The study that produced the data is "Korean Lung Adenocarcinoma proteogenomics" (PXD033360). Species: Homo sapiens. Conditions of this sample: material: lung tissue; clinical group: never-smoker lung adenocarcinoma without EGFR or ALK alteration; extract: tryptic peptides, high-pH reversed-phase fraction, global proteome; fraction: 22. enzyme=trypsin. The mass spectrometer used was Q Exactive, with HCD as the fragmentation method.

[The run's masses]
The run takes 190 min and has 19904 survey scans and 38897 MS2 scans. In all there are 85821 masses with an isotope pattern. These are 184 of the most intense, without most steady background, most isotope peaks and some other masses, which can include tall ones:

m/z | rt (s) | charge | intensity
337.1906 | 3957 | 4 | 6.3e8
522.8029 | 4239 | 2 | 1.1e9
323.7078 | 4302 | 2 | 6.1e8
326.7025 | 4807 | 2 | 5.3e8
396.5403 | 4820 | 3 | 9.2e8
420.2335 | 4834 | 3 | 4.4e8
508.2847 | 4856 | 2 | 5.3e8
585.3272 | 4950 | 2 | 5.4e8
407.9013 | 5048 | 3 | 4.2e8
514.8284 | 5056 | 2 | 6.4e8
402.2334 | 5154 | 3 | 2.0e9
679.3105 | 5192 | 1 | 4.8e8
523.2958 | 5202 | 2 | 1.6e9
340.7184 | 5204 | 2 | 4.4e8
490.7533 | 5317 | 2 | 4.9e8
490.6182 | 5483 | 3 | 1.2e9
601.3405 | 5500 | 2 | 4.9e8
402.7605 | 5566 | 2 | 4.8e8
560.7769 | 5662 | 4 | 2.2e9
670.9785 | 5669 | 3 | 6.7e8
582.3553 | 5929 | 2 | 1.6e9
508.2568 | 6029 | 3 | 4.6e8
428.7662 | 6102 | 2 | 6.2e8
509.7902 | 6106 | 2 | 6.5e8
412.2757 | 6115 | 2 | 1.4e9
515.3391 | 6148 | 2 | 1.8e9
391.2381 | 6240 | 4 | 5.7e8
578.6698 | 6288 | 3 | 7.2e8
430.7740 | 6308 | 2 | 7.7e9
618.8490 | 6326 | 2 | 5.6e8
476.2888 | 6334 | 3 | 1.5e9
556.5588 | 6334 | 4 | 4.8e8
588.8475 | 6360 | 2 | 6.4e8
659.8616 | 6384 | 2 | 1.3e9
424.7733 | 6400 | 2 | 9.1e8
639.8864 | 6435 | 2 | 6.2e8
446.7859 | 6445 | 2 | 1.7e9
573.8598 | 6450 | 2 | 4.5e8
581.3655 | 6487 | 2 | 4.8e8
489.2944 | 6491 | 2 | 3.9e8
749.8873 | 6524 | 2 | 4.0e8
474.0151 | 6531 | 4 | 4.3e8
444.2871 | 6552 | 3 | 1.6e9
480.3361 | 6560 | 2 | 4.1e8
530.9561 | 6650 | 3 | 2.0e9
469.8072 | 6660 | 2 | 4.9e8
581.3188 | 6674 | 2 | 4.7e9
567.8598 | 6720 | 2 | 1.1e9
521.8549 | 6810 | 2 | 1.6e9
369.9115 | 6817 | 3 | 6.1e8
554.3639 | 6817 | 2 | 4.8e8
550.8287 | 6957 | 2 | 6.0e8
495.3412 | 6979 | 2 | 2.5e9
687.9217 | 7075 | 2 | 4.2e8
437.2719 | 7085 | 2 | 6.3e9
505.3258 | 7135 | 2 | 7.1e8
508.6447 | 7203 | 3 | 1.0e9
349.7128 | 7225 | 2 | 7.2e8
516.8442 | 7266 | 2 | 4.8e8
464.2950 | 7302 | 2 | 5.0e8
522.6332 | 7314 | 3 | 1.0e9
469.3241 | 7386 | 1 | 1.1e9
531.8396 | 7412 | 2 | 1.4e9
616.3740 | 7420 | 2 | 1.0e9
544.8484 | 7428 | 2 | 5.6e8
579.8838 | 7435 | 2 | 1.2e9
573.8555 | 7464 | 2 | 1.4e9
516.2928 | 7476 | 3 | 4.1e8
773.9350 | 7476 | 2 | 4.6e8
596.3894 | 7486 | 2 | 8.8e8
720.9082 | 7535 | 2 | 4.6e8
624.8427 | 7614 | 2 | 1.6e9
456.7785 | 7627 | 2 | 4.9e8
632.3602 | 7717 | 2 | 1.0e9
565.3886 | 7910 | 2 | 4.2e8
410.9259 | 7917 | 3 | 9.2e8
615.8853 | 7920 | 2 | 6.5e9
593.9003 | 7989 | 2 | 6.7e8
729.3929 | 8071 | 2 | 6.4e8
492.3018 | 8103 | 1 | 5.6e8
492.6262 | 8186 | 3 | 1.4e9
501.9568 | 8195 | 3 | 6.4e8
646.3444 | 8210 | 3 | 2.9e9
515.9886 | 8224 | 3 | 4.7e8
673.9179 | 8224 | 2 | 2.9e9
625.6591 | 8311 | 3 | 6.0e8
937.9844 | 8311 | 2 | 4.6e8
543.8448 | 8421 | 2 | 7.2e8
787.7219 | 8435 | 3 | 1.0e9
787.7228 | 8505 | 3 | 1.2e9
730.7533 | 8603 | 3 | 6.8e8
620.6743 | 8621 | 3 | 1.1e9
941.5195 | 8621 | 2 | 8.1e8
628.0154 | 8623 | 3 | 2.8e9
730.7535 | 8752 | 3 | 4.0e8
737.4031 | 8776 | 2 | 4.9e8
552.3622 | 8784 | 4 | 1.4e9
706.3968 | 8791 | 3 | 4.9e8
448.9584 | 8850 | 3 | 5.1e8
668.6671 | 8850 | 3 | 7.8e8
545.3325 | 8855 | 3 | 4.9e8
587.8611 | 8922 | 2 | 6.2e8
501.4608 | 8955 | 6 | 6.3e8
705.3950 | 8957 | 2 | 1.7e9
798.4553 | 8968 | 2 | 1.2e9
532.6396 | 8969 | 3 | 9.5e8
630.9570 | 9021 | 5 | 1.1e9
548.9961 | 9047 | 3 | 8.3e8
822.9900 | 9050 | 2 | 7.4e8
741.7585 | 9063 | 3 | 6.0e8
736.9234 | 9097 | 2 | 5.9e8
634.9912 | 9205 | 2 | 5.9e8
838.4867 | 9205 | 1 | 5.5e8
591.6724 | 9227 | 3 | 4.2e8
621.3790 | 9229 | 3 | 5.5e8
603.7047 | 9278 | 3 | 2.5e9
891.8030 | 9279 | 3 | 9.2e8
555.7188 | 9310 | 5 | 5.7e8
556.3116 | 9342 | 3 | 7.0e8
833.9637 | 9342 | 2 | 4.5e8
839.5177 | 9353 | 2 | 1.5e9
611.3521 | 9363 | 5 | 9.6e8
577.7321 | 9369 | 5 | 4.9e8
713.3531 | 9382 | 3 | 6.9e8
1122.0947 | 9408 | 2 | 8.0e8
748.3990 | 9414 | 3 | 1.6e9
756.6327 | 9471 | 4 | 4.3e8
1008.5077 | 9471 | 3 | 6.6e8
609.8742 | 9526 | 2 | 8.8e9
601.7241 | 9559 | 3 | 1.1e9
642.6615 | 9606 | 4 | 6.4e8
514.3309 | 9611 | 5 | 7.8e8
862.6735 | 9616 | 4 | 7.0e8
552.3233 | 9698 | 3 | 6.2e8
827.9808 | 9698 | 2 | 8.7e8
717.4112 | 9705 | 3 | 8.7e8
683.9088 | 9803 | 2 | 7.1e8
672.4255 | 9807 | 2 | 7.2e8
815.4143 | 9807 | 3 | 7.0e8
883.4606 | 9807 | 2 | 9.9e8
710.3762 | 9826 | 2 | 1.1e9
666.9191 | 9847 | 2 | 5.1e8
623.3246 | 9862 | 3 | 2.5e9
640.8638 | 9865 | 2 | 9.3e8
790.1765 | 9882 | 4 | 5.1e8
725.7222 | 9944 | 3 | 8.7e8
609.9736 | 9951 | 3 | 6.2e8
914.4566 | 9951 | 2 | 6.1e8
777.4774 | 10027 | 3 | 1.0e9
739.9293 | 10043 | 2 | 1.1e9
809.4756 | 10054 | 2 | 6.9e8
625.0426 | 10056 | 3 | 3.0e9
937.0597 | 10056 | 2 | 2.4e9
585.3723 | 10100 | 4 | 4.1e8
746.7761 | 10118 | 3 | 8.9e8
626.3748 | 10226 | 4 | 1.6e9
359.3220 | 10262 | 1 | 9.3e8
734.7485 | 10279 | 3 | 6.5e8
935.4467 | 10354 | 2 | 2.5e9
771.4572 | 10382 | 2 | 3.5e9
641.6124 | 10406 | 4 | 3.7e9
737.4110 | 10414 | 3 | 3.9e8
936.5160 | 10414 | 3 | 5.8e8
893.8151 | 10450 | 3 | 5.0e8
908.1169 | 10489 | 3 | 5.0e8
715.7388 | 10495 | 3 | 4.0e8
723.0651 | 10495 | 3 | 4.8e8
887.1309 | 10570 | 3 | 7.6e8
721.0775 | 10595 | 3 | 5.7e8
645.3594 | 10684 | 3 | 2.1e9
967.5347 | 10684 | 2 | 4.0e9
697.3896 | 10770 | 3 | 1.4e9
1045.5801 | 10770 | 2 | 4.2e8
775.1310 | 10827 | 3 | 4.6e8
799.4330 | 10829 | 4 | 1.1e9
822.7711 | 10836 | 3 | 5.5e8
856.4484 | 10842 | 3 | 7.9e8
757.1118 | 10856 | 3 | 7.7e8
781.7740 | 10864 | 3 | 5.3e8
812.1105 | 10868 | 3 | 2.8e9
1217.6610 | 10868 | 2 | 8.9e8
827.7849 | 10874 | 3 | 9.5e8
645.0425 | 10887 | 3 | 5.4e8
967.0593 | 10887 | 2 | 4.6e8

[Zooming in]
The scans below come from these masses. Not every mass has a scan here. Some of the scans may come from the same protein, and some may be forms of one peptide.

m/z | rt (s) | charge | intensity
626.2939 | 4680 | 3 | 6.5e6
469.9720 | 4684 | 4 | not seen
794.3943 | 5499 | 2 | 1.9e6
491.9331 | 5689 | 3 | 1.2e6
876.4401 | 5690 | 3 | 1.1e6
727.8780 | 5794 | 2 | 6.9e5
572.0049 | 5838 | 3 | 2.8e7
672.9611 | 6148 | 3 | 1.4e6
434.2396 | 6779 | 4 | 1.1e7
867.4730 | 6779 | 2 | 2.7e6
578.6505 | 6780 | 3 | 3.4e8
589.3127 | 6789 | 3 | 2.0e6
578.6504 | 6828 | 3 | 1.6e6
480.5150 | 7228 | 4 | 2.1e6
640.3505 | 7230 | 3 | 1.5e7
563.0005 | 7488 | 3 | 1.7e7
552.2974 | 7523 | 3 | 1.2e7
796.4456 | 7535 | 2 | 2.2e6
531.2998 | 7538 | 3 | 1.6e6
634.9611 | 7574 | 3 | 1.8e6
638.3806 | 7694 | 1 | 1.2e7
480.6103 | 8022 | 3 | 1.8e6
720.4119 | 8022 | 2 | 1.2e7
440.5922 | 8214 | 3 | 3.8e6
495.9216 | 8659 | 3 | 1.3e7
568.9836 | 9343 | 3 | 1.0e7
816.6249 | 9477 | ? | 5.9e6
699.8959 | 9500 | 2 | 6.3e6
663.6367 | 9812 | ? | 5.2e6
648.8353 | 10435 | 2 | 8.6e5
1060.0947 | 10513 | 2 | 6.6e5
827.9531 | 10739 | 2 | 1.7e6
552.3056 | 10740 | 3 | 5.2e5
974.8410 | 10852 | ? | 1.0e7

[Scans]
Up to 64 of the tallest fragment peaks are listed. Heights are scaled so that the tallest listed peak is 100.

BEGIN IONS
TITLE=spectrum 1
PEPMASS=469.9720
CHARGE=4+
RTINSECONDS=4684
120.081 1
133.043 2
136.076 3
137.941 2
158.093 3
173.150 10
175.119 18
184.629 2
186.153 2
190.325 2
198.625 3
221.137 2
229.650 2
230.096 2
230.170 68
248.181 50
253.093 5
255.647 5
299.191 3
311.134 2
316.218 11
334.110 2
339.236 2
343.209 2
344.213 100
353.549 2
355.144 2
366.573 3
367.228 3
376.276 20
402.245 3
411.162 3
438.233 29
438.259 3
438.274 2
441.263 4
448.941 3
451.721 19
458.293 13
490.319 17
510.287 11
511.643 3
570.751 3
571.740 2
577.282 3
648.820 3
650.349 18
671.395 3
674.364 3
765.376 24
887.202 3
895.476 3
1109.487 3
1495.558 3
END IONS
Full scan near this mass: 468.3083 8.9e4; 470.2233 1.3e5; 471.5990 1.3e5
Fragment assignments:
y(1) +K[+229.1629] 376.276
y(2) +N 490.319
y(3) +C[+57.0215] 650.349
y(4) +D 765.376
y(5)(2+) +H 451.721
b(1) +[+229.1629]-N 344.213
b(2) +P 441.263
a(1) 316.218
internal-HD 253.093
internal-DGTH 411.162
imm C(cam) 133.043
intact tag 230.170
Top candidate: [+229.1629]-NPC[+57.0215]TDGTHDC[+57.0215]NK[+229.1629] (very strong)

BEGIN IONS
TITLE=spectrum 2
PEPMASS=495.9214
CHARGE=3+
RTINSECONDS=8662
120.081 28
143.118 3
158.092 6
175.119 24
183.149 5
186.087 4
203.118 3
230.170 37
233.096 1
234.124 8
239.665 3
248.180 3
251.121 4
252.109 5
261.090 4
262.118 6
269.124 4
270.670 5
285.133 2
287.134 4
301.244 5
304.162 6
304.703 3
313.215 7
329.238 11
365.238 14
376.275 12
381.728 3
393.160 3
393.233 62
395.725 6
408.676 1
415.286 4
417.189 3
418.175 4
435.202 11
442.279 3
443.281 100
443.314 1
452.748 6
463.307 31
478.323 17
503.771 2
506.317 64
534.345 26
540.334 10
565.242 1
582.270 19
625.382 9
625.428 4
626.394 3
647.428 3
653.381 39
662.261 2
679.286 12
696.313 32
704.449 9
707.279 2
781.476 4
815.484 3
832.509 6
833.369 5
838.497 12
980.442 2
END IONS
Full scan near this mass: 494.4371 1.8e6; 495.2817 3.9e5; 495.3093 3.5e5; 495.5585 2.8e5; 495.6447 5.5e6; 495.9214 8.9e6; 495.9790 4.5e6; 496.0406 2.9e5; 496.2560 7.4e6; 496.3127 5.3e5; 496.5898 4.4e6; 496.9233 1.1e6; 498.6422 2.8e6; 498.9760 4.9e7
Fragment assignments:
y(1) +R 175.119
y(2) +E 304.162
y(3) +M 435.202
y(4) +F 582.270
y(5) +N 696.313
y(6) +H 833.369
y(6)(2+) 417.189
y(7) +F 980.442
b(1) +[+229.1629]-Y 393.233
b(2) +I 506.317
b(3) +F 653.381
b(4)(2+) +H 395.725
b(5)(2+) +N 452.748
y(1)-NH3 158.092
y(2)-NH3 287.134
y(3)-NH3 418.175
y(4)-NH3 565.242
y(5)-NH3 679.286
y(6)-NH3(2+) 408.676
a(1) 365.238
a(2) 478.323
internal-ME-CO 233.096
internal-NF-CO 234.124
internal-HN 252.109
internal-ME 261.090
internal-NF 262.118
internal-FH 285.133
internal-NFM 393.160
imm F 120.081
intact tag 230.170
Top candidate: [+229.1629]-YIFHNFMER (very strong)

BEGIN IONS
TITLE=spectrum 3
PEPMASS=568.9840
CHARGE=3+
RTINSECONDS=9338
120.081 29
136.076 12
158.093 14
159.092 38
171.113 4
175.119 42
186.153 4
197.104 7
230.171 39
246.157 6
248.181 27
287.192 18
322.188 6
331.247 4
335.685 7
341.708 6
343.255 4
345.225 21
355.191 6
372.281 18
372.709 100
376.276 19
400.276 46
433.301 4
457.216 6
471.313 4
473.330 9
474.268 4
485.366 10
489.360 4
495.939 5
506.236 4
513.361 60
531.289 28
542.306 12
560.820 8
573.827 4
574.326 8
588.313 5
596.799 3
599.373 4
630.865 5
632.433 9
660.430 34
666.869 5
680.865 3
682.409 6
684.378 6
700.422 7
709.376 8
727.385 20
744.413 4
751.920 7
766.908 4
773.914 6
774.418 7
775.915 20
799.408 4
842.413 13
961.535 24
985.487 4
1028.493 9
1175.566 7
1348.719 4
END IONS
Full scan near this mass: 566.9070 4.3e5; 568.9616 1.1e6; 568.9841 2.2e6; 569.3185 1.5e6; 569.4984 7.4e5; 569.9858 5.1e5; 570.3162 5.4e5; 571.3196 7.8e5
Fragment assignments:
y(1) +R 175.119
y(3) +GL 345.225
y(4) +E 474.268
y(5) +G 531.289
y(7) +GR 744.413
y(7)(2+) 372.709
y(10)(2+) +FWD 596.799
b(1) +[+229.1629]-G 287.192
b(2) +L 400.276
b(3) +L 513.361
b(4) +F 660.430
b(6) +WD 961.535
b(10)(2+) 680.865
b(11)(2+) +G 709.376
y(1)-NH3 158.093
y(6)-NH3(2+) 335.685
y(7)-NH3 727.385
y(8)-NH3 842.413
y(9)-NH3 1028.493
y(10)-NH3 1175.566
a(2) 372.281
a(3) 485.366
a(4) 632.433
internal-GL 171.113
imm F 120.081
imm W 159.092
intact tag 230.171
Top candidate: [+229.1629]-GLLFWDGRGEGLR (very strong)

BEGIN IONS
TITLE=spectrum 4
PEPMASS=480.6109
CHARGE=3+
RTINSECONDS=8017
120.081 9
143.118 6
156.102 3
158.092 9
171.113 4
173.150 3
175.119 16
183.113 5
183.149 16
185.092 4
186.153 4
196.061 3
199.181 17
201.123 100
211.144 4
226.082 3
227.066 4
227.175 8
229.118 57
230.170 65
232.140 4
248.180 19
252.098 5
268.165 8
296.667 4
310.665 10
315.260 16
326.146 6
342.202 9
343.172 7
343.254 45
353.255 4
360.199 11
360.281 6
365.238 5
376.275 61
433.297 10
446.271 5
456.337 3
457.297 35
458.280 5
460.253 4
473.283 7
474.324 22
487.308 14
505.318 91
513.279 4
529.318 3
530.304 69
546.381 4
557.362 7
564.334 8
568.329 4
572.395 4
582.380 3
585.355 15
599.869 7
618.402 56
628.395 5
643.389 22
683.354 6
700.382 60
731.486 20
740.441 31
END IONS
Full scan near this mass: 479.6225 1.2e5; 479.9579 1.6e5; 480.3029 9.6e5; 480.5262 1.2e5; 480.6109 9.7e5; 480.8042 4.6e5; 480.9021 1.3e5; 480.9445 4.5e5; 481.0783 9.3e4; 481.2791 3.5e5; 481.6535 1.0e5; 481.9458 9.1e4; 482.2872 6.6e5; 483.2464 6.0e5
Fragment assignments:
y(1) +R 175.119
y(2) +G 232.140
y(3) +Q 360.199
y(4) +I 473.283
y(5) +G 530.304
y(6) +L 643.389
y(7) +P 740.441
b(1) +[+229.1629]-I 343.254
b(2) +N 457.297
b(3) +Q 585.355
b(4) +D 700.382
y(1)-NH3 158.092
y(3)-NH3 343.172
y(5)-NH3 513.279
b(3)-NH3 568.329
b(4)-NH3 683.354
a(1) 315.260
a(3) 557.362
internal-PLG 268.165
intact tag 230.170
Top candidate: [+229.1629]-INQDPLGIQGR (very strong)

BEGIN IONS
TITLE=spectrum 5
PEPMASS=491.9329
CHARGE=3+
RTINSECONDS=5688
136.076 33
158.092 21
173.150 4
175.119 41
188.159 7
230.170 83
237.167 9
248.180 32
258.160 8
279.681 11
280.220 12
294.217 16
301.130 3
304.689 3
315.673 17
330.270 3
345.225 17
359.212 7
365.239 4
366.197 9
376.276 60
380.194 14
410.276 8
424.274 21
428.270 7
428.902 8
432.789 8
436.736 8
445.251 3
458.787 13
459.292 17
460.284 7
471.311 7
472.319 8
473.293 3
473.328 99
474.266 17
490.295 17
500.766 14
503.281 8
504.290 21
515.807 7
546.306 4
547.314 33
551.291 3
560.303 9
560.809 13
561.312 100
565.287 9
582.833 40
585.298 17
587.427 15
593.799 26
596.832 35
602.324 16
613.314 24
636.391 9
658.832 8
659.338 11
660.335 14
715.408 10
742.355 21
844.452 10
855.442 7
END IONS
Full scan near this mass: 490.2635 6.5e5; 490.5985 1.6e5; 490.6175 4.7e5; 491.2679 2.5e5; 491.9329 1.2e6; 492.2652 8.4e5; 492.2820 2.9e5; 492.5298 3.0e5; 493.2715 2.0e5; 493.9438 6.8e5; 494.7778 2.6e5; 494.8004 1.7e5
Fragment assignments:
y(1) +R 175.119
y(3) +GL 345.225
y(4) +E 474.266
y(5) +Q 602.324
y(6) +L 715.408
y(7) +E 844.452
b(1) +[+229.1629]-E 359.212
b(2)(2+) +R 258.160
b(3)(2+) +D 315.673
b(4)(2+) +E 380.194
b(5)(2+) +L 436.736
b(6)(2+) +Q 500.766
b(7)(2+) +E 565.287
b(8)(2+) +G 593.799
y(1)-NH3 158.092
y(5)-NH3 585.298
b(3)-NH3 613.314
b(4)-NH3 742.355
b(5)-NH3 855.442
intact tag 230.170
Top candidate: [+229.1629]-ERDELQEGLR (very strong)

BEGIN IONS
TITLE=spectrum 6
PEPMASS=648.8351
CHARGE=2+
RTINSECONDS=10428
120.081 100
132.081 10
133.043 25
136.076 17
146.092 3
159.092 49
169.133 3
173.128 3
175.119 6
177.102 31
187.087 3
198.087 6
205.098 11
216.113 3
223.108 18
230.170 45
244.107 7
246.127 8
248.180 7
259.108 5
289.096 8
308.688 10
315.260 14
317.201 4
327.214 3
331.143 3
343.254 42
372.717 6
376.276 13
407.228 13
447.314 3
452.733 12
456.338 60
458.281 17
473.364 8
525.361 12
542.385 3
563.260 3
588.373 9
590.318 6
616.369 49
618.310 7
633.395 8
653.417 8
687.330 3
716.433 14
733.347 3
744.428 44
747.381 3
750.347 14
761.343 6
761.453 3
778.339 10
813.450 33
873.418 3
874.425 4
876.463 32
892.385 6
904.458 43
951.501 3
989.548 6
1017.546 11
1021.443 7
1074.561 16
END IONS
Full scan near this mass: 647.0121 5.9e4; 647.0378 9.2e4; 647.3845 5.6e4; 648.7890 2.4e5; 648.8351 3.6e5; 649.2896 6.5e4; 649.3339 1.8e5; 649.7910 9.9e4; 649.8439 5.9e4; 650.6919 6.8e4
Fragment assignments:
y(2) +FG 223.108
b(1) +[+229.1629]-L 343.254
b(2) +L 456.338
b(3) +C[+57.0215] 616.369
b(4) +Q 744.428
b(5) +C[+57.0215] 904.458
b(6) +L 1017.546
b(7) +G 1074.561
y(2)-H2O 205.098
a(1) 315.260
a(3) 588.373
a(4) 716.433
a(5) 876.463
a(6) 989.548
internal-C[+57.0215]Q 289.096
internal-C[+57.0215]LG 331.143
imm F 120.081
imm C(cam) 133.043
intact tag 230.170
Top candidate: [+229.1629]-LLC[+57.0215]QC[+57.0215]LGFG (very strong)

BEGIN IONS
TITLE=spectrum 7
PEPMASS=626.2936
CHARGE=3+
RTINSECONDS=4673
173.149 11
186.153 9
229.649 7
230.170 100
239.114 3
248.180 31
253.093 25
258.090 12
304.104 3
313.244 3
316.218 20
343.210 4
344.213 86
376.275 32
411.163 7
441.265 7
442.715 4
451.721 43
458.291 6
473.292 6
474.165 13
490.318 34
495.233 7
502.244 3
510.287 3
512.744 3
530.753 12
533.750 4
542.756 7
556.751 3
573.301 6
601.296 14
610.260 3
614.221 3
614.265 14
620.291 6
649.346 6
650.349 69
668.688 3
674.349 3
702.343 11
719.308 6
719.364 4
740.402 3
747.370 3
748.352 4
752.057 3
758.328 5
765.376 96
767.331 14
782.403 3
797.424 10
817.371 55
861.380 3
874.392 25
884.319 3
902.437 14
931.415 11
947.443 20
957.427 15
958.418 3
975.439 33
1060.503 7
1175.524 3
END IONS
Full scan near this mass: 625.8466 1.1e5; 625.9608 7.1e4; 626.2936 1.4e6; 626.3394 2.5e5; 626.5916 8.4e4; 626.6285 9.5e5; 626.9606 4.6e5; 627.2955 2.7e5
The same neutral mass as scan 1, at another charge and at about the same time. The peaks in common include scan 1's b(1), b(2), y(1), y(2), y(3), y(4) and y(5)(2+).
Fragment assignments:
y(1) +K[+229.1629] 376.275
y(2) +N 490.318
y(3) +C[+57.0215] 650.349
y(4) +D 765.376
y(5) +H 902.437
y(5)(2+) 451.721
y(6)(2+) +T 502.244
y(7) +G 1060.503
y(7)(2+) 530.753
y(8) +D 1175.524
y(11)(2+) +PC[+57.0215]T 767.331
b(1) +[+229.1629]-N 344.213
b(2) +P 441.265
b(3) +C[+57.0215] 601.296
b(4) +T 702.343
b(5) +D 817.371
b(6) +G 874.392
b(7) +T 975.439
b(8)(2+) +H 556.751
b(9)(2+) +D 614.265
y(2)-NH3 473.292
y(4)-H2O 747.370
y(4)-NH3 748.352
y(5)-H2O(2+) 442.715
y(11)-H2O(2+) 758.328
b(7)-H2O 957.427
b(7)-NH3 958.418
a(1) 316.218
a(3) 573.301
a(4) 674.349
a(7) 947.443
prec-H2O(3+) 620.291
internal-TH 239.114
internal-HD 253.093
internal-PC[+57.0215] 258.090
internal-DGTH 411.163
internal-PC[+57.0215]TD 474.165
intact tag 230.170
Top candidate: [+229.1629]-NPC[+57.0215]TDGTHDC[+57.0215]NK[+229.1629] (very strong)

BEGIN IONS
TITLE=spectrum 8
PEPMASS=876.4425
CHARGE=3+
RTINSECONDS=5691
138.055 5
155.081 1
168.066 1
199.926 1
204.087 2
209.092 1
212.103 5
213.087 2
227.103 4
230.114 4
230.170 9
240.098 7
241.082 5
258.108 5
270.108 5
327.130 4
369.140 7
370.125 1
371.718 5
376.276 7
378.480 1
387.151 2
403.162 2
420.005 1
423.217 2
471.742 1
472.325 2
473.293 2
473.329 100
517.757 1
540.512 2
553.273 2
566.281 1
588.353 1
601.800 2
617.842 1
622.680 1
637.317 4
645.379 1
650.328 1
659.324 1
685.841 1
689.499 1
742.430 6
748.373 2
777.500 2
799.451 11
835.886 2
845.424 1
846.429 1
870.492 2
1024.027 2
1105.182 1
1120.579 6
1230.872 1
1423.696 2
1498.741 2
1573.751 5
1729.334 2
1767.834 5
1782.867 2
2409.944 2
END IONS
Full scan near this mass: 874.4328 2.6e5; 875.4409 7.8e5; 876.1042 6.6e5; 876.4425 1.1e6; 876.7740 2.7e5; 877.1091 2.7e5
Fragment assignments: none
Top candidate: not identified

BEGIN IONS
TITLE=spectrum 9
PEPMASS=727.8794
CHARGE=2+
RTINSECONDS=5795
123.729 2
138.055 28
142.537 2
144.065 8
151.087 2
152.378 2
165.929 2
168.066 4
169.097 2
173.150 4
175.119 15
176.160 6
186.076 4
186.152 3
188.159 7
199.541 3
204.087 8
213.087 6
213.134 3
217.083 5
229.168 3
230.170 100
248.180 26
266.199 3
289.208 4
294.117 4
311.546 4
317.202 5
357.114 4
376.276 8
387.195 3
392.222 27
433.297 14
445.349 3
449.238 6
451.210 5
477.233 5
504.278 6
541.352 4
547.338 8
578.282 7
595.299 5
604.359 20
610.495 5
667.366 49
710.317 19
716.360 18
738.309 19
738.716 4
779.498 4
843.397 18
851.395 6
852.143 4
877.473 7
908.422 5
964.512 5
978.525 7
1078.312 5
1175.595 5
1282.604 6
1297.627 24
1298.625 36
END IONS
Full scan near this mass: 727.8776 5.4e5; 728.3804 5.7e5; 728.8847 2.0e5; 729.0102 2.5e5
Fragment assignments:
y(1) +K[+229.1629] 376.276
y(2) +G 433.297
y(3) +N 547.338
y(4) +G 604.359
y(6) +C[+57.0215]L 877.473
y(7) +T 978.525
b(1) +[+229.1629]-S 317.202
b(2) +C[+57.0215] 477.233
b(3) +T 578.282
b(4) +C[+57.0215] 738.309
b(5) +L 851.395
b(6) +G 908.422
a(1) 289.208
a(2) 449.238
a(4) 710.317
intact tag 230.170
Top candidate: [+229.1629]-SC[+57.0215]TC[+57.0215]LGNGK[+229.1629] (very strong)

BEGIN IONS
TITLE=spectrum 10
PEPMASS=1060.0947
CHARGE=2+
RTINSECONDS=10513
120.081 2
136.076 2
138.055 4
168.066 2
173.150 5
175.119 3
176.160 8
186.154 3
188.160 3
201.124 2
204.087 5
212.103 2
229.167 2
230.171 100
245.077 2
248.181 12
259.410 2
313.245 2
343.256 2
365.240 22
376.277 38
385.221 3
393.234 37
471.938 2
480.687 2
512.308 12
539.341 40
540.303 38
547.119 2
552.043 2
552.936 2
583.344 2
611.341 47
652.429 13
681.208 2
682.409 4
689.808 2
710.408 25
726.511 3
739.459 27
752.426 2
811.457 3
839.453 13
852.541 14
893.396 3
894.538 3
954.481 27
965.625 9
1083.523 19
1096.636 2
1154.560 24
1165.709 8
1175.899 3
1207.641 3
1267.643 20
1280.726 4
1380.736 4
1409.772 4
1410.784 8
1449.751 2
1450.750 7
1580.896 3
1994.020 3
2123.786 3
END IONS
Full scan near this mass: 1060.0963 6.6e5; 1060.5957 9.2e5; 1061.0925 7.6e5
Fragment assignments:
y(1) +K[+229.1629] 376.277
y(2) +Y 539.341
y(3) +I 652.429
y(4) +S 739.459
y(5) +L 852.541
y(6) +L 965.625
y(8) +EA 1165.709
y(9) +D 1280.726
y(10) +E 1409.772
b(1) +[+229.1629]-Y 393.234
b(2) +F 540.303
b(3) +A 611.341
b(4) +V 710.408
b(5) +E 839.453
b(6) +D 954.481
b(7) +E 1083.523
b(8) +A 1154.560
b(9) +L 1267.643
b(10) +L 1380.736
b(11)-H2O 1449.751
a(1) 365.240
a(2) 512.308
a(5) 811.457
internal-LS 201.124
internal-ED 245.077
imm F 120.081
imm Y 136.076
intact tag 230.171
Top candidate: [+229.1629]-YFAVEDEALLSIYK[+229.1629] (very strong)

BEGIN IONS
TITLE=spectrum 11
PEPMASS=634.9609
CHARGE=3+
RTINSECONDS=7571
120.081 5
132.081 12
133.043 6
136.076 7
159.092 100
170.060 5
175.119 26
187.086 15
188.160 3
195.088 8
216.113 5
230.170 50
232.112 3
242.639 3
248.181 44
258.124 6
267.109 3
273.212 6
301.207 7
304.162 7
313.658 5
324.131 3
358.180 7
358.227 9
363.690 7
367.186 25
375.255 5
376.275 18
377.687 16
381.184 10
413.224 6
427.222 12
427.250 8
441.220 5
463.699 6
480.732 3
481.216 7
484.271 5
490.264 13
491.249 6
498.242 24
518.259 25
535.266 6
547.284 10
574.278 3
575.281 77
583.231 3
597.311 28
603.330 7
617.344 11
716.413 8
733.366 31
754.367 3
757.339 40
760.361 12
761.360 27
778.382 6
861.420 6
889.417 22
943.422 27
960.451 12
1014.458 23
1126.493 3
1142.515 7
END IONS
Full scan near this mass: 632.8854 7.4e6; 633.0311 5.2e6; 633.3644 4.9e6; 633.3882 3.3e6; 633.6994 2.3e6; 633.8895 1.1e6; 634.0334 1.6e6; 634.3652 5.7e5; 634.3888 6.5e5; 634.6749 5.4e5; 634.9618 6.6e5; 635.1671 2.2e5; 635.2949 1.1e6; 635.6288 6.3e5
Fragment assignments:
y(1) +R 175.119
y(2) +E 304.162
y(3) +H 441.220
y(4) +G 498.242
y(5) +V 597.311
y(6) +C[+57.0215] 757.339
y(7) +W 943.422
y(8) +A 1014.458
y(9) +Q 1142.515
b(1) +[+229.1629]-A 301.207
b(2) +G 358.227
b(3) +C[+57.0215] 518.259
b(4) +G 575.281
b(5) +W 761.360
b(6) +Q 889.417
b(7) +A 960.451
y(4)-NH3 481.216
y(7)-NH3(2+) 463.699
a(1) 273.212
a(3) 490.264
a(4) 547.284
a(5) 733.366
a(6) 861.420
internal-GH 195.088
internal-AW 258.124
internal-HE 267.109
internal-GHE 324.131
imm C(cam) 133.043
imm W 159.092
intact tag 230.170
Top candidate: [+229.1629]-AGC[+57.0215]GWQAWC[+57.0215]VGHER (very strong)

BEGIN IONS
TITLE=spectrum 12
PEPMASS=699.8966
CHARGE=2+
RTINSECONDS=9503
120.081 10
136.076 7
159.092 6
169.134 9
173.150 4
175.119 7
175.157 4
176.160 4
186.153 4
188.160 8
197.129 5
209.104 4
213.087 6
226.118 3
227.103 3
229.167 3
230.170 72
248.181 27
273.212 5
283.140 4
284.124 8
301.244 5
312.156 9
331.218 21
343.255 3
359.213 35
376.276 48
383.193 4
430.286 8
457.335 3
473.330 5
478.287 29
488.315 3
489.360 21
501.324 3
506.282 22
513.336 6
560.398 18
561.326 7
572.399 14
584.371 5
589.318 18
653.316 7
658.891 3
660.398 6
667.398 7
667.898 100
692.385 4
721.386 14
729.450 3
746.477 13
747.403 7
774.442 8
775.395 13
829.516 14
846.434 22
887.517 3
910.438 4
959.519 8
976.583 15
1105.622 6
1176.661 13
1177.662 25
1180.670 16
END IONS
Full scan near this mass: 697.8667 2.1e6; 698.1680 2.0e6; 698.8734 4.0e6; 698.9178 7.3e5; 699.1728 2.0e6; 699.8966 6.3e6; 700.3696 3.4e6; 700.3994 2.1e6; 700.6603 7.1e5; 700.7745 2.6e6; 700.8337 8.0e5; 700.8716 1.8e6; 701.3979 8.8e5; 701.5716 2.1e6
Fragment assignments:
y(1) +K[+229.1629] 376.276
y(2) +L 489.360
y(3) +A 560.398
y(4) +W 746.477
b(1) +[+229.1629]-E 359.213
b(2) +F 506.282
b(3) +M[+15.9949] 653.316
b(5) +WA 910.438
y(4)-NH3 729.450
y(5)-CH4SO 829.516
y(6)-CH4SO 976.583
b(3)-CH4SO 589.318
b(4)-CH4SO 775.395
b(5)-CH4SO 846.434
b(6)-CH4SO 959.519
a(1) 331.218
a(2) 478.287
prec-CH4SO(2+) 667.898
imm F 120.081
imm W 159.092
intact tag 230.170
Top candidate: [+229.1629]-EFM[+15.9949]WALK[+229.1629] (very strong)

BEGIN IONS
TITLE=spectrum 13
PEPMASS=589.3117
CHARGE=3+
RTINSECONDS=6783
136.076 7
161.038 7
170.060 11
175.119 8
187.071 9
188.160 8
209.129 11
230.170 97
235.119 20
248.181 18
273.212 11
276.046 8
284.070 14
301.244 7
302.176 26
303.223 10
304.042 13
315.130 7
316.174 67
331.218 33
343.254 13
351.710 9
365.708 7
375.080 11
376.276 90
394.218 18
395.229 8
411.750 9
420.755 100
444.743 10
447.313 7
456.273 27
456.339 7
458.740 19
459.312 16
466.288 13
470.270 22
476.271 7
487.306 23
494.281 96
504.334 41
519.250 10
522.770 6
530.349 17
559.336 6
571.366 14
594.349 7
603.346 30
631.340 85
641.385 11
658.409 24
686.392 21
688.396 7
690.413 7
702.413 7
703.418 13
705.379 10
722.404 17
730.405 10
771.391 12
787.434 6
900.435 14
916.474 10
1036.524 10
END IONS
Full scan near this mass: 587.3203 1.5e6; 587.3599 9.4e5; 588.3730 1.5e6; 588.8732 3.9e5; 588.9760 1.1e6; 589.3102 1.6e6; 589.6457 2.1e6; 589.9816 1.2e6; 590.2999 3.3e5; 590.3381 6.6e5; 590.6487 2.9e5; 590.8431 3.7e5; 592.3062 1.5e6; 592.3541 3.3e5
Fragment assignments:
y(1) +K[+229.1629] 376.276
y(2) +Q 504.334
y(3) +W[+31.9898] 722.404
y(6) +GEQ 1036.524
b(1) +[+229.1629]-T 331.218
b(2) +Y 494.281
b(3) +H 631.340
b(3)(2+) 316.174
b(4) +V 730.405
b(4)(2+) 365.708
b(5) +G 787.434
b(5)(2+) 394.218
b(6) +E 916.474
b(6)(2+) 458.740
b(7)(2+) +Q 522.770
y(2)-NH3 487.306
y(3)-NH3 705.379
b(2)-H2O 476.271
a(1) 303.223
a(2) 466.288
a(3) 603.346
a(4) 702.413
internal-GE 187.071
internal-GEQ 315.130
imm Y 136.076
intact tag 230.170
Top candidate: [+229.1629]-TYHVGEQW[+31.9898]QK[+229.1629] (strong)

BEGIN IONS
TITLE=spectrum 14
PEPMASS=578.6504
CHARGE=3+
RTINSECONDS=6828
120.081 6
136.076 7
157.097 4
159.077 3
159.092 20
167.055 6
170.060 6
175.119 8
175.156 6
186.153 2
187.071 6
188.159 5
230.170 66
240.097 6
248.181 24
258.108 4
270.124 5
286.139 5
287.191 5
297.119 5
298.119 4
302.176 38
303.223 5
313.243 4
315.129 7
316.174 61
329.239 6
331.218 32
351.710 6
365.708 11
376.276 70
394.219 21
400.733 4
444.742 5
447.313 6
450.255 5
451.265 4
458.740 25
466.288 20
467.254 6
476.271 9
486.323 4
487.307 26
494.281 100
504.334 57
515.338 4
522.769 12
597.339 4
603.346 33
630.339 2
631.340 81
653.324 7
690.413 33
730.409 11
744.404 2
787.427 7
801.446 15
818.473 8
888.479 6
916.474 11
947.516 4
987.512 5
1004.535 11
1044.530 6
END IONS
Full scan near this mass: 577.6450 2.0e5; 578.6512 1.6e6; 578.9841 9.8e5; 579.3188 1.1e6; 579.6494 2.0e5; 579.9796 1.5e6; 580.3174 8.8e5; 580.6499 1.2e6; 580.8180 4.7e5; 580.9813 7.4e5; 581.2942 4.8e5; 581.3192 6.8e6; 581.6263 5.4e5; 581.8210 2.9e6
Relative to scan 13, the neutral mass is about 31.98 Da lighter. The peaks in common include scan 13's b(4)(2+), b(5), b(5)(2+), b(6), b(6)(2+), b(7)(2+), y(1) and y(2). Moved by the same mass: that scan's y(3) to 690.413, y(6) to 1004.535.
Fragment assignments:
y(1) +K[+229.1629] 376.276
y(2) +Q 504.334
y(3) +W 690.413
y(4) +Q 818.473
y(5) +E 947.516
y(6) +G 1004.535
b(1) +[+229.1629]-T 331.218
b(2) +Y 494.281
b(3) +H 631.340
b(3)(2+) 316.174
b(4) +V 730.409
b(4)(2+) 365.708
b(5) +G 787.427
b(5)(2+) 394.219
b(6) +E 916.474
b(6)(2+) 458.740
b(7) +Q 1044.530
b(7)(2+) 522.769
y(2)-H2O 486.323
y(2)-NH3 487.307
y(4)-NH3 801.446
y(6)-NH3 987.512
b(2)-H2O 476.271
a(1) 303.223
a(2) 466.288
a(3) 603.346
a(6) 888.479
internal-VG 157.097
internal-GE-CO 159.077
internal-GE 187.071
internal-EQ-H2O 240.097
internal-EQ 258.108
internal-VGE 286.139
internal-GEQ-H2O 297.119
internal-GEQ 315.129
imm Y 136.076
imm W 159.092
intact tag 230.170
Top candidate: [+229.1629]-TYHVGEQWQK[+229.1629] (very strong)

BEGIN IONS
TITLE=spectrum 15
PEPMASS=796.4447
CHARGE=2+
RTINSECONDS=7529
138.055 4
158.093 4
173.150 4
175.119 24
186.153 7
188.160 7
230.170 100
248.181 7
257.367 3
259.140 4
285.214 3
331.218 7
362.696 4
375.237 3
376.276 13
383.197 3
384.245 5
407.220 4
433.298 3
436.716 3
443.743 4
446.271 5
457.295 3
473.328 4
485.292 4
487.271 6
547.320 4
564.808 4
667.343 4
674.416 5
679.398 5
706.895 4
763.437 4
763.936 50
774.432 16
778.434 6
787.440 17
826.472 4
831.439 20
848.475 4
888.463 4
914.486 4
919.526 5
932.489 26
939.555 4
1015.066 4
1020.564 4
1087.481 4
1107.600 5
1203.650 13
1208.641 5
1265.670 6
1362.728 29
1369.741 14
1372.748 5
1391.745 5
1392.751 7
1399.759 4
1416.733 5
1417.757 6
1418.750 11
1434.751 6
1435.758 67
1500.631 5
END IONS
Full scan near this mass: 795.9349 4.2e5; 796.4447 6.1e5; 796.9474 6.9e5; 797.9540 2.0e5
Fragment assignments:
y(1) +R 175.119
y(4) +GLT 446.271
y(5) +T 547.320
y(9) 919.526
y(10) +T 1020.564
y(11) +S 1107.600
y(12) +T 1208.641
y(13) +G 1265.670
b(2) +[+229.1629]-PG 384.245
b(3) +T 485.292
b(7) 831.439
b(8) +T 932.489
b(11) +LTG 1203.650
b(13) +LT 1417.757
y(1)-NH3 158.093
y(2)-NH3 259.140
b(8)-H2O 914.486
b(13)-H2O 1399.759
a(3) 457.295
prec-H2O(2+) 787.440
intact tag 230.170
Top candidate: [+229.1629]-PGTSTSATLTGLTR (very strong)

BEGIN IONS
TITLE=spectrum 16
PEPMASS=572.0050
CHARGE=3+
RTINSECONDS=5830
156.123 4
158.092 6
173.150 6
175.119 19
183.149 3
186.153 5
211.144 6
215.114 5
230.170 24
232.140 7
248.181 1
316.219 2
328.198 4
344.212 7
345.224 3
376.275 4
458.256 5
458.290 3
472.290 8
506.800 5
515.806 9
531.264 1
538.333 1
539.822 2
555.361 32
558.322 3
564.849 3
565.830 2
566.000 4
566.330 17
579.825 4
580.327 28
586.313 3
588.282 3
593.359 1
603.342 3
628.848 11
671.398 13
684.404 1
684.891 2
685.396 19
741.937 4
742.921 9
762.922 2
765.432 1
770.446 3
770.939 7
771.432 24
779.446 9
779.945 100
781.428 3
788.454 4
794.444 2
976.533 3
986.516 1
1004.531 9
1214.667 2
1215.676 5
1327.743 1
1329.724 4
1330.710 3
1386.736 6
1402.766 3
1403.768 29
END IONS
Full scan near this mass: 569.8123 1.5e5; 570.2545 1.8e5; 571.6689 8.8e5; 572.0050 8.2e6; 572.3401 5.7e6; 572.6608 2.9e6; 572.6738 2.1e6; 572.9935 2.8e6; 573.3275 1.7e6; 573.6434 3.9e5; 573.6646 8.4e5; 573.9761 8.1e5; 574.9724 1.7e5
Fragment assignments:
y(1) +R 175.119
y(2) +G 232.140
y(3) +I 345.224
y(5) +PL 555.361
y(6) +E 684.404
y(7) +S 771.432
y(8)(2+) +K[+229.1629] 564.849
b(1) +[+229.1629]-N 344.212
b(2) +N 458.256
b(3) +Q 586.313
b(4)(2+) +K[+229.1629] 472.290
b(5)(2+) +S 515.806
b(6)(2+) +E 580.327
b(7)(2+) +P 628.848
b(8)(2+) +L 685.396
b(9)(2+) +I 741.937
b(10)(2+) +G 770.446
y(1)-NH3 158.092
y(2)-NH3 215.114
y(3)-NH3 328.198
y(5)-NH3 538.333
b(5)-H2O(2+) 506.800
a(1) 316.219
a(3) 558.322
prec-H2O(3+) 566.000
prec-NH3(3+) 566.330
internal-PL-CO 183.149
internal-PL 211.144
intact tag 230.170
Top candidate: [+229.1629]-NNQK[+229.1629]SEPLIGR (very strong)

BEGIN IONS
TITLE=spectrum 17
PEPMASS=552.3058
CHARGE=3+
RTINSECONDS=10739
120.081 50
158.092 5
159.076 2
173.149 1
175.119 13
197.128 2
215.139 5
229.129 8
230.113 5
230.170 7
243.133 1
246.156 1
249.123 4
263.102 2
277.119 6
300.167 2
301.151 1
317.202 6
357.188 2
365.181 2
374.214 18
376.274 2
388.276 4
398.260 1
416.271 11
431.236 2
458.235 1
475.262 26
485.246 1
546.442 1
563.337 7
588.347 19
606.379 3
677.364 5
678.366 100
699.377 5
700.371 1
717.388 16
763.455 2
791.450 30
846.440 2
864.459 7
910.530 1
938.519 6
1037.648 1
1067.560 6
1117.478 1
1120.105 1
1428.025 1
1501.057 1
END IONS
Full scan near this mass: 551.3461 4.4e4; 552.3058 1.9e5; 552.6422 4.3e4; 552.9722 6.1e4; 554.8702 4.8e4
Fragment assignments:
y(1) +R 175.119
y(2) +A 246.156
y(4) +GA 374.214
y(5) +T 475.262
y(6) +L 588.347
y(7) +E 717.388
y(8) +F 864.459
b(1) +[+229.1629]-S 317.202
b(2) +V 416.271
b(3) +F 563.337
b(4) +D 678.366
b(5) +I 791.450
b(6) +F 938.519
b(7) +E 1067.560
y(1)-NH3 158.092
y(2)-NH3 229.129
y(3)-NH3 300.167
y(4)-NH3 357.188
y(5)-NH3 458.235
y(7)-H2O 699.377
y(8)-H2O 846.440
b(2)-H2O 398.260
a(2) 388.276
a(5) 763.455
a(6) 910.530
internal-TG 159.076
internal-LT-H2O 197.128
internal-LT 215.139
internal-TGA 230.113
internal-EL 243.133
internal-FE-CO 249.123
internal-FD 263.102
internal-FE 277.119
internal-TGAA 301.151
imm F 120.081
intact tag 230.170
Top candidate: [+229.1629]-SVFDIFELTGAAR (very strong)

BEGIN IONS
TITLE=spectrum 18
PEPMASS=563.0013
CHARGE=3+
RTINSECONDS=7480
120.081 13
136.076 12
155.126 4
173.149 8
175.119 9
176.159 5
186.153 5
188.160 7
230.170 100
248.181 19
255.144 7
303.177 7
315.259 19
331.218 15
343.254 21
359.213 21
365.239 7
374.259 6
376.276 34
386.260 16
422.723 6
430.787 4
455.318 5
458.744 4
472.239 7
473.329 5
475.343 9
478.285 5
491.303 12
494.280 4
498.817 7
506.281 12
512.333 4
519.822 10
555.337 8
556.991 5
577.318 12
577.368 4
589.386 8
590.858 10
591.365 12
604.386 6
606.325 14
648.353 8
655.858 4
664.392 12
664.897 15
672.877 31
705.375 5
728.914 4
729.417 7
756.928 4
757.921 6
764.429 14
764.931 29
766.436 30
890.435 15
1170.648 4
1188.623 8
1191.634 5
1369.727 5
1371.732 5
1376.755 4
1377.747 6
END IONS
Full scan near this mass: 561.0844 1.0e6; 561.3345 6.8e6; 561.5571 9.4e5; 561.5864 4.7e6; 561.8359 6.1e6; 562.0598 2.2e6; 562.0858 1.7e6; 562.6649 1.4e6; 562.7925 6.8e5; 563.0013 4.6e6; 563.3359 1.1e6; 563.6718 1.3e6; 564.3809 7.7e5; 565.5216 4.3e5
Fragment assignments:
y(1) +R 175.119
y(8) 890.435
y(10)(2+) +PK[+229.1629] 672.877
b(1) +[+229.1629]-I 343.254
b(5)(2+) 512.333
b(7)(2+) +AS 591.365
b(8)(2+) +F 664.897
y(2)-NH3 255.144
a(1) 315.259
imm F 120.081
intact tag 230.170
Top candidate: [+229.1629]-IPK[+229.1629]PEASFSPR (very strong)

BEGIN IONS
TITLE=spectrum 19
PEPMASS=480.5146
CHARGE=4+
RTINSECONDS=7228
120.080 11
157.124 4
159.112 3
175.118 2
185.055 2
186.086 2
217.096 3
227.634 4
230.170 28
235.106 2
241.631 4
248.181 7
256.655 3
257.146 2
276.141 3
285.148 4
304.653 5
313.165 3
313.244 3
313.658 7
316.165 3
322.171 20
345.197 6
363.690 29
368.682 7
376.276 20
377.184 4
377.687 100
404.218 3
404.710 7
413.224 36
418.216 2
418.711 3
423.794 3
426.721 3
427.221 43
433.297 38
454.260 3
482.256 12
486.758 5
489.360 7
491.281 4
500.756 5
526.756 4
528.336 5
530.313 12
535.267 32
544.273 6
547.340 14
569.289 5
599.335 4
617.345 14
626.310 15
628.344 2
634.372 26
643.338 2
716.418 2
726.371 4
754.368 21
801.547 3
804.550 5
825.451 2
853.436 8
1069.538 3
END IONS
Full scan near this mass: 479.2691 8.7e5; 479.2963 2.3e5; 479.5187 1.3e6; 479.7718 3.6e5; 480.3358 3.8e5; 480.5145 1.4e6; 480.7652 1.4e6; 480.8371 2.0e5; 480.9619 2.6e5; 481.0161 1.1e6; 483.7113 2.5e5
Fragment assignments:
y(1) +K[+229.1629] 376.276
y(2) +G 433.297
y(3) +N 547.340
y(4) +S 634.372
b(1) +[+229.1629]-D 345.197
b(2) +H 482.256
b(2)(2+) 241.631
b(3) +S 569.289
b(3)(2+) 285.148
b(4) +G 626.310
b(4)(2+) 313.658
b(5) +Q 754.368
b(5)(2+) 377.687
b(6) +V 853.436
b(6)(2+) 427.221
b(7)(2+) +F 500.756
b(8)(2+) +S 544.273
b(10)(2+) +VV 643.338
y(3)-NH3 530.313
y(4)-NH3 617.345
y(5)-NH3 716.418
b(3)-H2O(2+) 276.141
b(4)-H2O(2+) 304.653
b(5)-H2O(2+) 368.682
b(6)-H2O(2+) 418.216
b(6)-NH3(2+) 418.711
b(8)-H2O(2+) 535.267
a(2) 454.260
a(5) 726.371
internal-GQ 186.086
internal-FS-H2O 217.096
internal-FS 235.106
imm F 120.080
intact tag 230.170
Top candidate: [+229.1629]-DHSGQVFSVVSNGK[+229.1629] (very strong)

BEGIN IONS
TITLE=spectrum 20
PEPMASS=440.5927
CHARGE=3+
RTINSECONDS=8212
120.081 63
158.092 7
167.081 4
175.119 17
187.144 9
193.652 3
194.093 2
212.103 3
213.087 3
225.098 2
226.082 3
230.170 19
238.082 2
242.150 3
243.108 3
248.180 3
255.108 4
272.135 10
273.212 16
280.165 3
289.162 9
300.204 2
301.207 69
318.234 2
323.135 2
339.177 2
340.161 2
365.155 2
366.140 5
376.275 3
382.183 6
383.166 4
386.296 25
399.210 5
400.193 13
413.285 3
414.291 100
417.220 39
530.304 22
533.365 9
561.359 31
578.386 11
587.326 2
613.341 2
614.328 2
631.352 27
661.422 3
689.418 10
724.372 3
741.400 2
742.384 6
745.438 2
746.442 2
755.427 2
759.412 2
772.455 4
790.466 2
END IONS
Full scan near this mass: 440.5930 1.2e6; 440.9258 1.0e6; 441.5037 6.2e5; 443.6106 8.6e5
Fragment assignments:
y(1) +R 175.119
y(2) +N 289.162
y(3) +Q 417.220
y(4) +I 530.304
y(5) +T 631.352
y(6) +Q 759.412
b(1) +[+229.1629]-A 301.207
b(2) +I 414.291
b(3) +F 561.359
b(4) +Q 689.418
b(5) +T 790.466
y(1)-NH3 158.092
y(2)-NH3 272.135
y(3)-H2O 399.210
y(3)-NH3 400.193
y(5)-H2O 613.341
y(5)-NH3 614.328
y(6)-H2O 741.400
y(6)-NH3 742.384
b(5)-H2O 772.455
a(1) 273.212
a(2) 386.296
a(3) 533.365
a(4) 661.422
internal-IQ 242.150
internal-QN 243.108
imm F 120.081
intact tag 230.170
Top candidate: [+229.1629]-AIFQTIQNR (very strong)

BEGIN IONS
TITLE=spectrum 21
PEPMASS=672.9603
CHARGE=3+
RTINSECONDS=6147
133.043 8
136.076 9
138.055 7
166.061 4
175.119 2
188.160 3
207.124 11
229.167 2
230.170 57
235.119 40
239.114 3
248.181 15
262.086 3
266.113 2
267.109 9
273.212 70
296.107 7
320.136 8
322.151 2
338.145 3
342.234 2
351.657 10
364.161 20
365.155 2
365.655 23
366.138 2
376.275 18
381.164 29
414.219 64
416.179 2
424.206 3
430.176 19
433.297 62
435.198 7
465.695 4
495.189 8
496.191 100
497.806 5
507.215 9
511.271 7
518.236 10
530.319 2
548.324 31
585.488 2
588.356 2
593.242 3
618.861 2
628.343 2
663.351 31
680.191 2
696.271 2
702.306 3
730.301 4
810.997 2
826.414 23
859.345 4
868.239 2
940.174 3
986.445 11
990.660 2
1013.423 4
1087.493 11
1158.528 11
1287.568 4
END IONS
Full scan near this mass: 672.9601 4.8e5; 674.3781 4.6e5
Fragment assignments:
y(1) +K[+229.1629] 376.275
y(2) +G 433.297
y(3) +D 548.324
y(4) +D 663.351
y(5) +Y 826.414
y(6) +C[+57.0215] 986.445
y(7) +T 1087.493
y(8) +A 1158.528
y(9) +E 1287.568
b(1) +[+229.1629]-C[+47.9847] 381.164
b(2) +D 496.191
b(3) +P 593.242
b(4) +H 730.301
b(4)(2+) 365.655
b(5) +E 859.345
b(5)(2+) 430.176
b(6)(2+) +A 465.695
y(3)-H2O 530.319
b(7)-H2O 1013.423
b(7)-H2O(2+) 507.215
a(4) 702.306
internal-PH-CO 207.124
internal-PH 235.119
internal-HE-CO 239.114
internal-TC[+57.0215] 262.086
internal-HE 267.109
internal-HEA-H2O 320.136
internal-HEA 338.145
internal-PHE 364.161
internal-PHEA 435.198
imm C(cam) 133.043
imm Y 136.076
intact tag 230.170
Top candidate: [+229.1629]-C[+47.9847]DPHEATC[+57.0215]YDDGK[+229.1629] (strong)

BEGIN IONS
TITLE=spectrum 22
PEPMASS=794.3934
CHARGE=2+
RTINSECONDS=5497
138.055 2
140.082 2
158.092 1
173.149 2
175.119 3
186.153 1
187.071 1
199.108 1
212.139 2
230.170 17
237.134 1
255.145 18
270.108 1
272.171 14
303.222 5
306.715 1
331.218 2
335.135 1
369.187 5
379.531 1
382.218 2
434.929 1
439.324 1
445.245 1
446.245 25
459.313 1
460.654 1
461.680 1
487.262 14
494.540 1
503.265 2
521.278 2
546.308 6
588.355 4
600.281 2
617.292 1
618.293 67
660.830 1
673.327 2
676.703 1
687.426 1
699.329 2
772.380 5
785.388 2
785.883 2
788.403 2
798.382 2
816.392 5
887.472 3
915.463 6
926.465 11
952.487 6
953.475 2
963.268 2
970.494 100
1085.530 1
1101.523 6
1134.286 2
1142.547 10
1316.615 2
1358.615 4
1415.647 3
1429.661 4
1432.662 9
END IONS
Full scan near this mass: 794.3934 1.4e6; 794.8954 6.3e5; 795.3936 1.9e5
Fragment assignments:
y(1) +R 175.119
y(2) +P 272.171
y(4) +TN 487.262
y(6) +GE 673.327
y(9) +PTV 970.494
y(10) +D 1085.530
y(11) +G 1142.547
b(1) +[+229.1629]-T 331.218
b(2) +D 446.245
b(3) +G 503.265
b(4) +D 618.293
b(6) +PT 816.392
b(7) +V 915.463
b(9) +GE 1101.523
b(11) +TN 1316.615
y(1)-NH3 158.092
y(2)-NH3 255.145
y(3)-NH3 369.187
y(9)-H2O 952.487
y(9)-NH3 953.475
b(4)-H2O 600.281
b(6)-H2O 798.382
a(1) 303.222
a(6) 788.403
a(7) 887.472
prec-H2O(2+) 785.388
prec-NH3(2+) 785.883
internal-GE 187.071
internal-PT 199.108
internal-GDP 270.108
intact tag 230.170
Top candidate: [+229.1629]-TDGDPTVGETNPR (very strong)

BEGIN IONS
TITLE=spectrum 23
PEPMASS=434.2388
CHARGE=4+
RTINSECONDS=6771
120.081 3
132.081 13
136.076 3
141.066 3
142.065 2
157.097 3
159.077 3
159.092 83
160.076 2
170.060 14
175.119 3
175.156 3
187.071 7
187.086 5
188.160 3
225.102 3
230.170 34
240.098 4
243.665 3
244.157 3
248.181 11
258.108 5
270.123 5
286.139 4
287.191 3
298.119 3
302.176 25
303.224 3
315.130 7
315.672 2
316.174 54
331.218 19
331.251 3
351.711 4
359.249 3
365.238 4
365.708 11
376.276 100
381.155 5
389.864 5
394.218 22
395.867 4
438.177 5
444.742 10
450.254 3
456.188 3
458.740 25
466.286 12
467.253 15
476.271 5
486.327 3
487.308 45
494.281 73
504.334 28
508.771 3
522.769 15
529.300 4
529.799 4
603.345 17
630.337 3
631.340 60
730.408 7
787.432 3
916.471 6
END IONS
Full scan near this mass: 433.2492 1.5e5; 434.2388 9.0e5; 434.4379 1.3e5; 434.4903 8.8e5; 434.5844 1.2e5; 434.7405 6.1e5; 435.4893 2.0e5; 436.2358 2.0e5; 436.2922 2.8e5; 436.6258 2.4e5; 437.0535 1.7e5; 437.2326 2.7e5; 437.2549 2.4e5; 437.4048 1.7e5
Same neutral mass as scan 14, at another charge. Recurring here: that scan's b(4)(2+), b(5), b(5)(2+), b(6), b(6)(2+), b(7)(2+), y(1) and y(2).
Fragment assignments:
y(1) +K[+229.1629] 376.276
y(2) +Q 504.334
b(1) +[+229.1629]-T 331.218
b(2) +Y 494.281
b(3) +H 631.340
b(3)(2+) 316.174
b(4) +V 730.408
b(4)(2+) 365.708
b(5) +G 787.432
b(5)(2+) 394.218
b(6) +E 916.471
b(6)(2+) 458.740
b(7)(2+) +Q 522.769
y(1)-NH3 359.249
y(2)-H2O 486.327
y(2)-NH3 487.308
y(2)-NH3(2+) 244.157
b(2)-H2O 476.271
a(1) 303.224
a(2) 466.286
a(3) 603.345
internal-VG 157.097
internal-GE-CO 159.077
internal-GE 187.071
internal-EQ-H2O 240.098
internal-EQ 258.108
internal-VGE 286.139
internal-GEQ 315.130
imm Y 136.076
imm W 159.092
intact tag 230.170
Top candidate: [+229.1629]-TYHVGEQWQK[+229.1629] (very strong)

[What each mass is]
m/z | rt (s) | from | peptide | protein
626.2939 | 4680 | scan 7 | [+229.1629]-NPC[+57.0215]TDGTHDC[+57.0215]NK[+229.1629] | THBS1
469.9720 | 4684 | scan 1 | [+229.1629]-NPC[+57.0215]TDGTHDC[+57.0215]NK[+229.1629] | THBS1
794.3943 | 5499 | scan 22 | [+229.1629]-TDGDPTVGETNPR | ITIH4
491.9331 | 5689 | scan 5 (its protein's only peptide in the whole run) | [+229.1629]-ERDELQEGLR | RABEP2 (rests on one peptide)
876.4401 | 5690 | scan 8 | unassigned | -
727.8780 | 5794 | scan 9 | [+229.1629]-SC[+57.0215]TC[+57.0215]LGNGK[+229.1629] | FN1
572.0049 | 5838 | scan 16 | [+229.1629]-NNQK[+229.1629]SEPLIGR | FN1
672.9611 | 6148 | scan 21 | [+229.1629]-C[+47.9847]DPHEATC[+57.0215]YDDGK[+229.1629] | FN1
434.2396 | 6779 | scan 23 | [+229.1629]-TYHVGEQWQK[+229.1629] | FN1
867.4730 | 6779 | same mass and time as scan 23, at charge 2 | [+229.1629]-TYHVGEQWQK[+229.1629] | FN1
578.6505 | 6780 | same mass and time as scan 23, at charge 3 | [+229.1629]-TYHVGEQWQK[+229.1629] | FN1
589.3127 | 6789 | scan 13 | [+229.1629]-TYHVGEQW[+31.9898]QK[+229.1629] | FN1
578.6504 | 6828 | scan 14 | [+229.1629]-TYHVGEQWQK[+229.1629] | FN1
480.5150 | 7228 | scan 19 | [+229.1629]-DHSGQVFSVVSNGK[+229.1629] | THBS1
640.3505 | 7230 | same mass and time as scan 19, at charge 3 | [+229.1629]-DHSGQVFSVVSNGK[+229.1629] | THBS1
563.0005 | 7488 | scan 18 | [+229.1629]-IPK[+229.1629]PEASFSPR | ITIH4
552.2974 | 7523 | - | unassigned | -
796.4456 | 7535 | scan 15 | [+229.1629]-PGTSTSATLTGLTR | FN1
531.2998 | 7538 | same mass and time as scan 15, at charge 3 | [+229.1629]-PGTSTSATLTGLTR | FN1
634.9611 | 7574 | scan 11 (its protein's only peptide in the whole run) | [+229.1629]-AGC[+57.0215]GWQAWC[+57.0215]VGHER | MEGF6 (rests on one peptide)
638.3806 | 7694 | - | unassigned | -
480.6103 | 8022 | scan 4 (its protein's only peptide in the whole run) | [+229.1629]-INQDPLGIQGR | NAGA (rests on one peptide)
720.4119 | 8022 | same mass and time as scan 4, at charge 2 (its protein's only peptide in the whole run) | [+229.1629]-INQDPLGIQGR | NAGA (rests on one peptide)
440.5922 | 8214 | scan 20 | [+229.1629]-AIFQTIQNR | IPO7
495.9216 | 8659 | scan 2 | [+229.1629]-YIFHNFMER | ITIH4
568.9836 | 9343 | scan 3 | [+229.1629]-GLLFWDGRGEGLR | ITIH4
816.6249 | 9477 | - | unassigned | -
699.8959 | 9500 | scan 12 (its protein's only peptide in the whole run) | [+229.1629]-EFM[+15.9949]WALK[+229.1629] | MTPN (rests on one peptide)
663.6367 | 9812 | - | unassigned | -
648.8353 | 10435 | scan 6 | [+229.1629]-LLC[+57.0215]QC[+57.0215]LGFG | FN1
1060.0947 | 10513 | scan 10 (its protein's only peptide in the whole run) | [+229.1629]-YFAVEDEALLSIYK[+229.1629] | NCLN (rests on one peptide)
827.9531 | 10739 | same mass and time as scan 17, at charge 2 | [+229.1629]-SVFDIFELTGAAR | THBS1
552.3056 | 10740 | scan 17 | [+229.1629]-SVFDIFELTGAAR | THBS1
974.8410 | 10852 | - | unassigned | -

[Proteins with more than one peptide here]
- Scans 1, 7, 17 and 19: 3 peptides of Thrombospondin-1 (THBS1, P07996). These scans cover residues 29-41, 111-124 and 648-659 of its 1170 residues.
- Scans 2, 3, 18 and 22: 4 peptides of Inter-alpha-trypsin inhibitor heavy chain H4 (ITIH4, Q14624). These scans cover residues 384-396, 538-546, 634-644 and 846-858 of its 930 residues.
- Scans 6, 9, 13, 14, 15, 16, 21 and 23: 6 peptides of Fibronectin (FN1, P02751). These scans cover residues 2069-2079, 2242-2255, 2322-2330, 2366-2374 and 2379-2401 of its 2477 residues.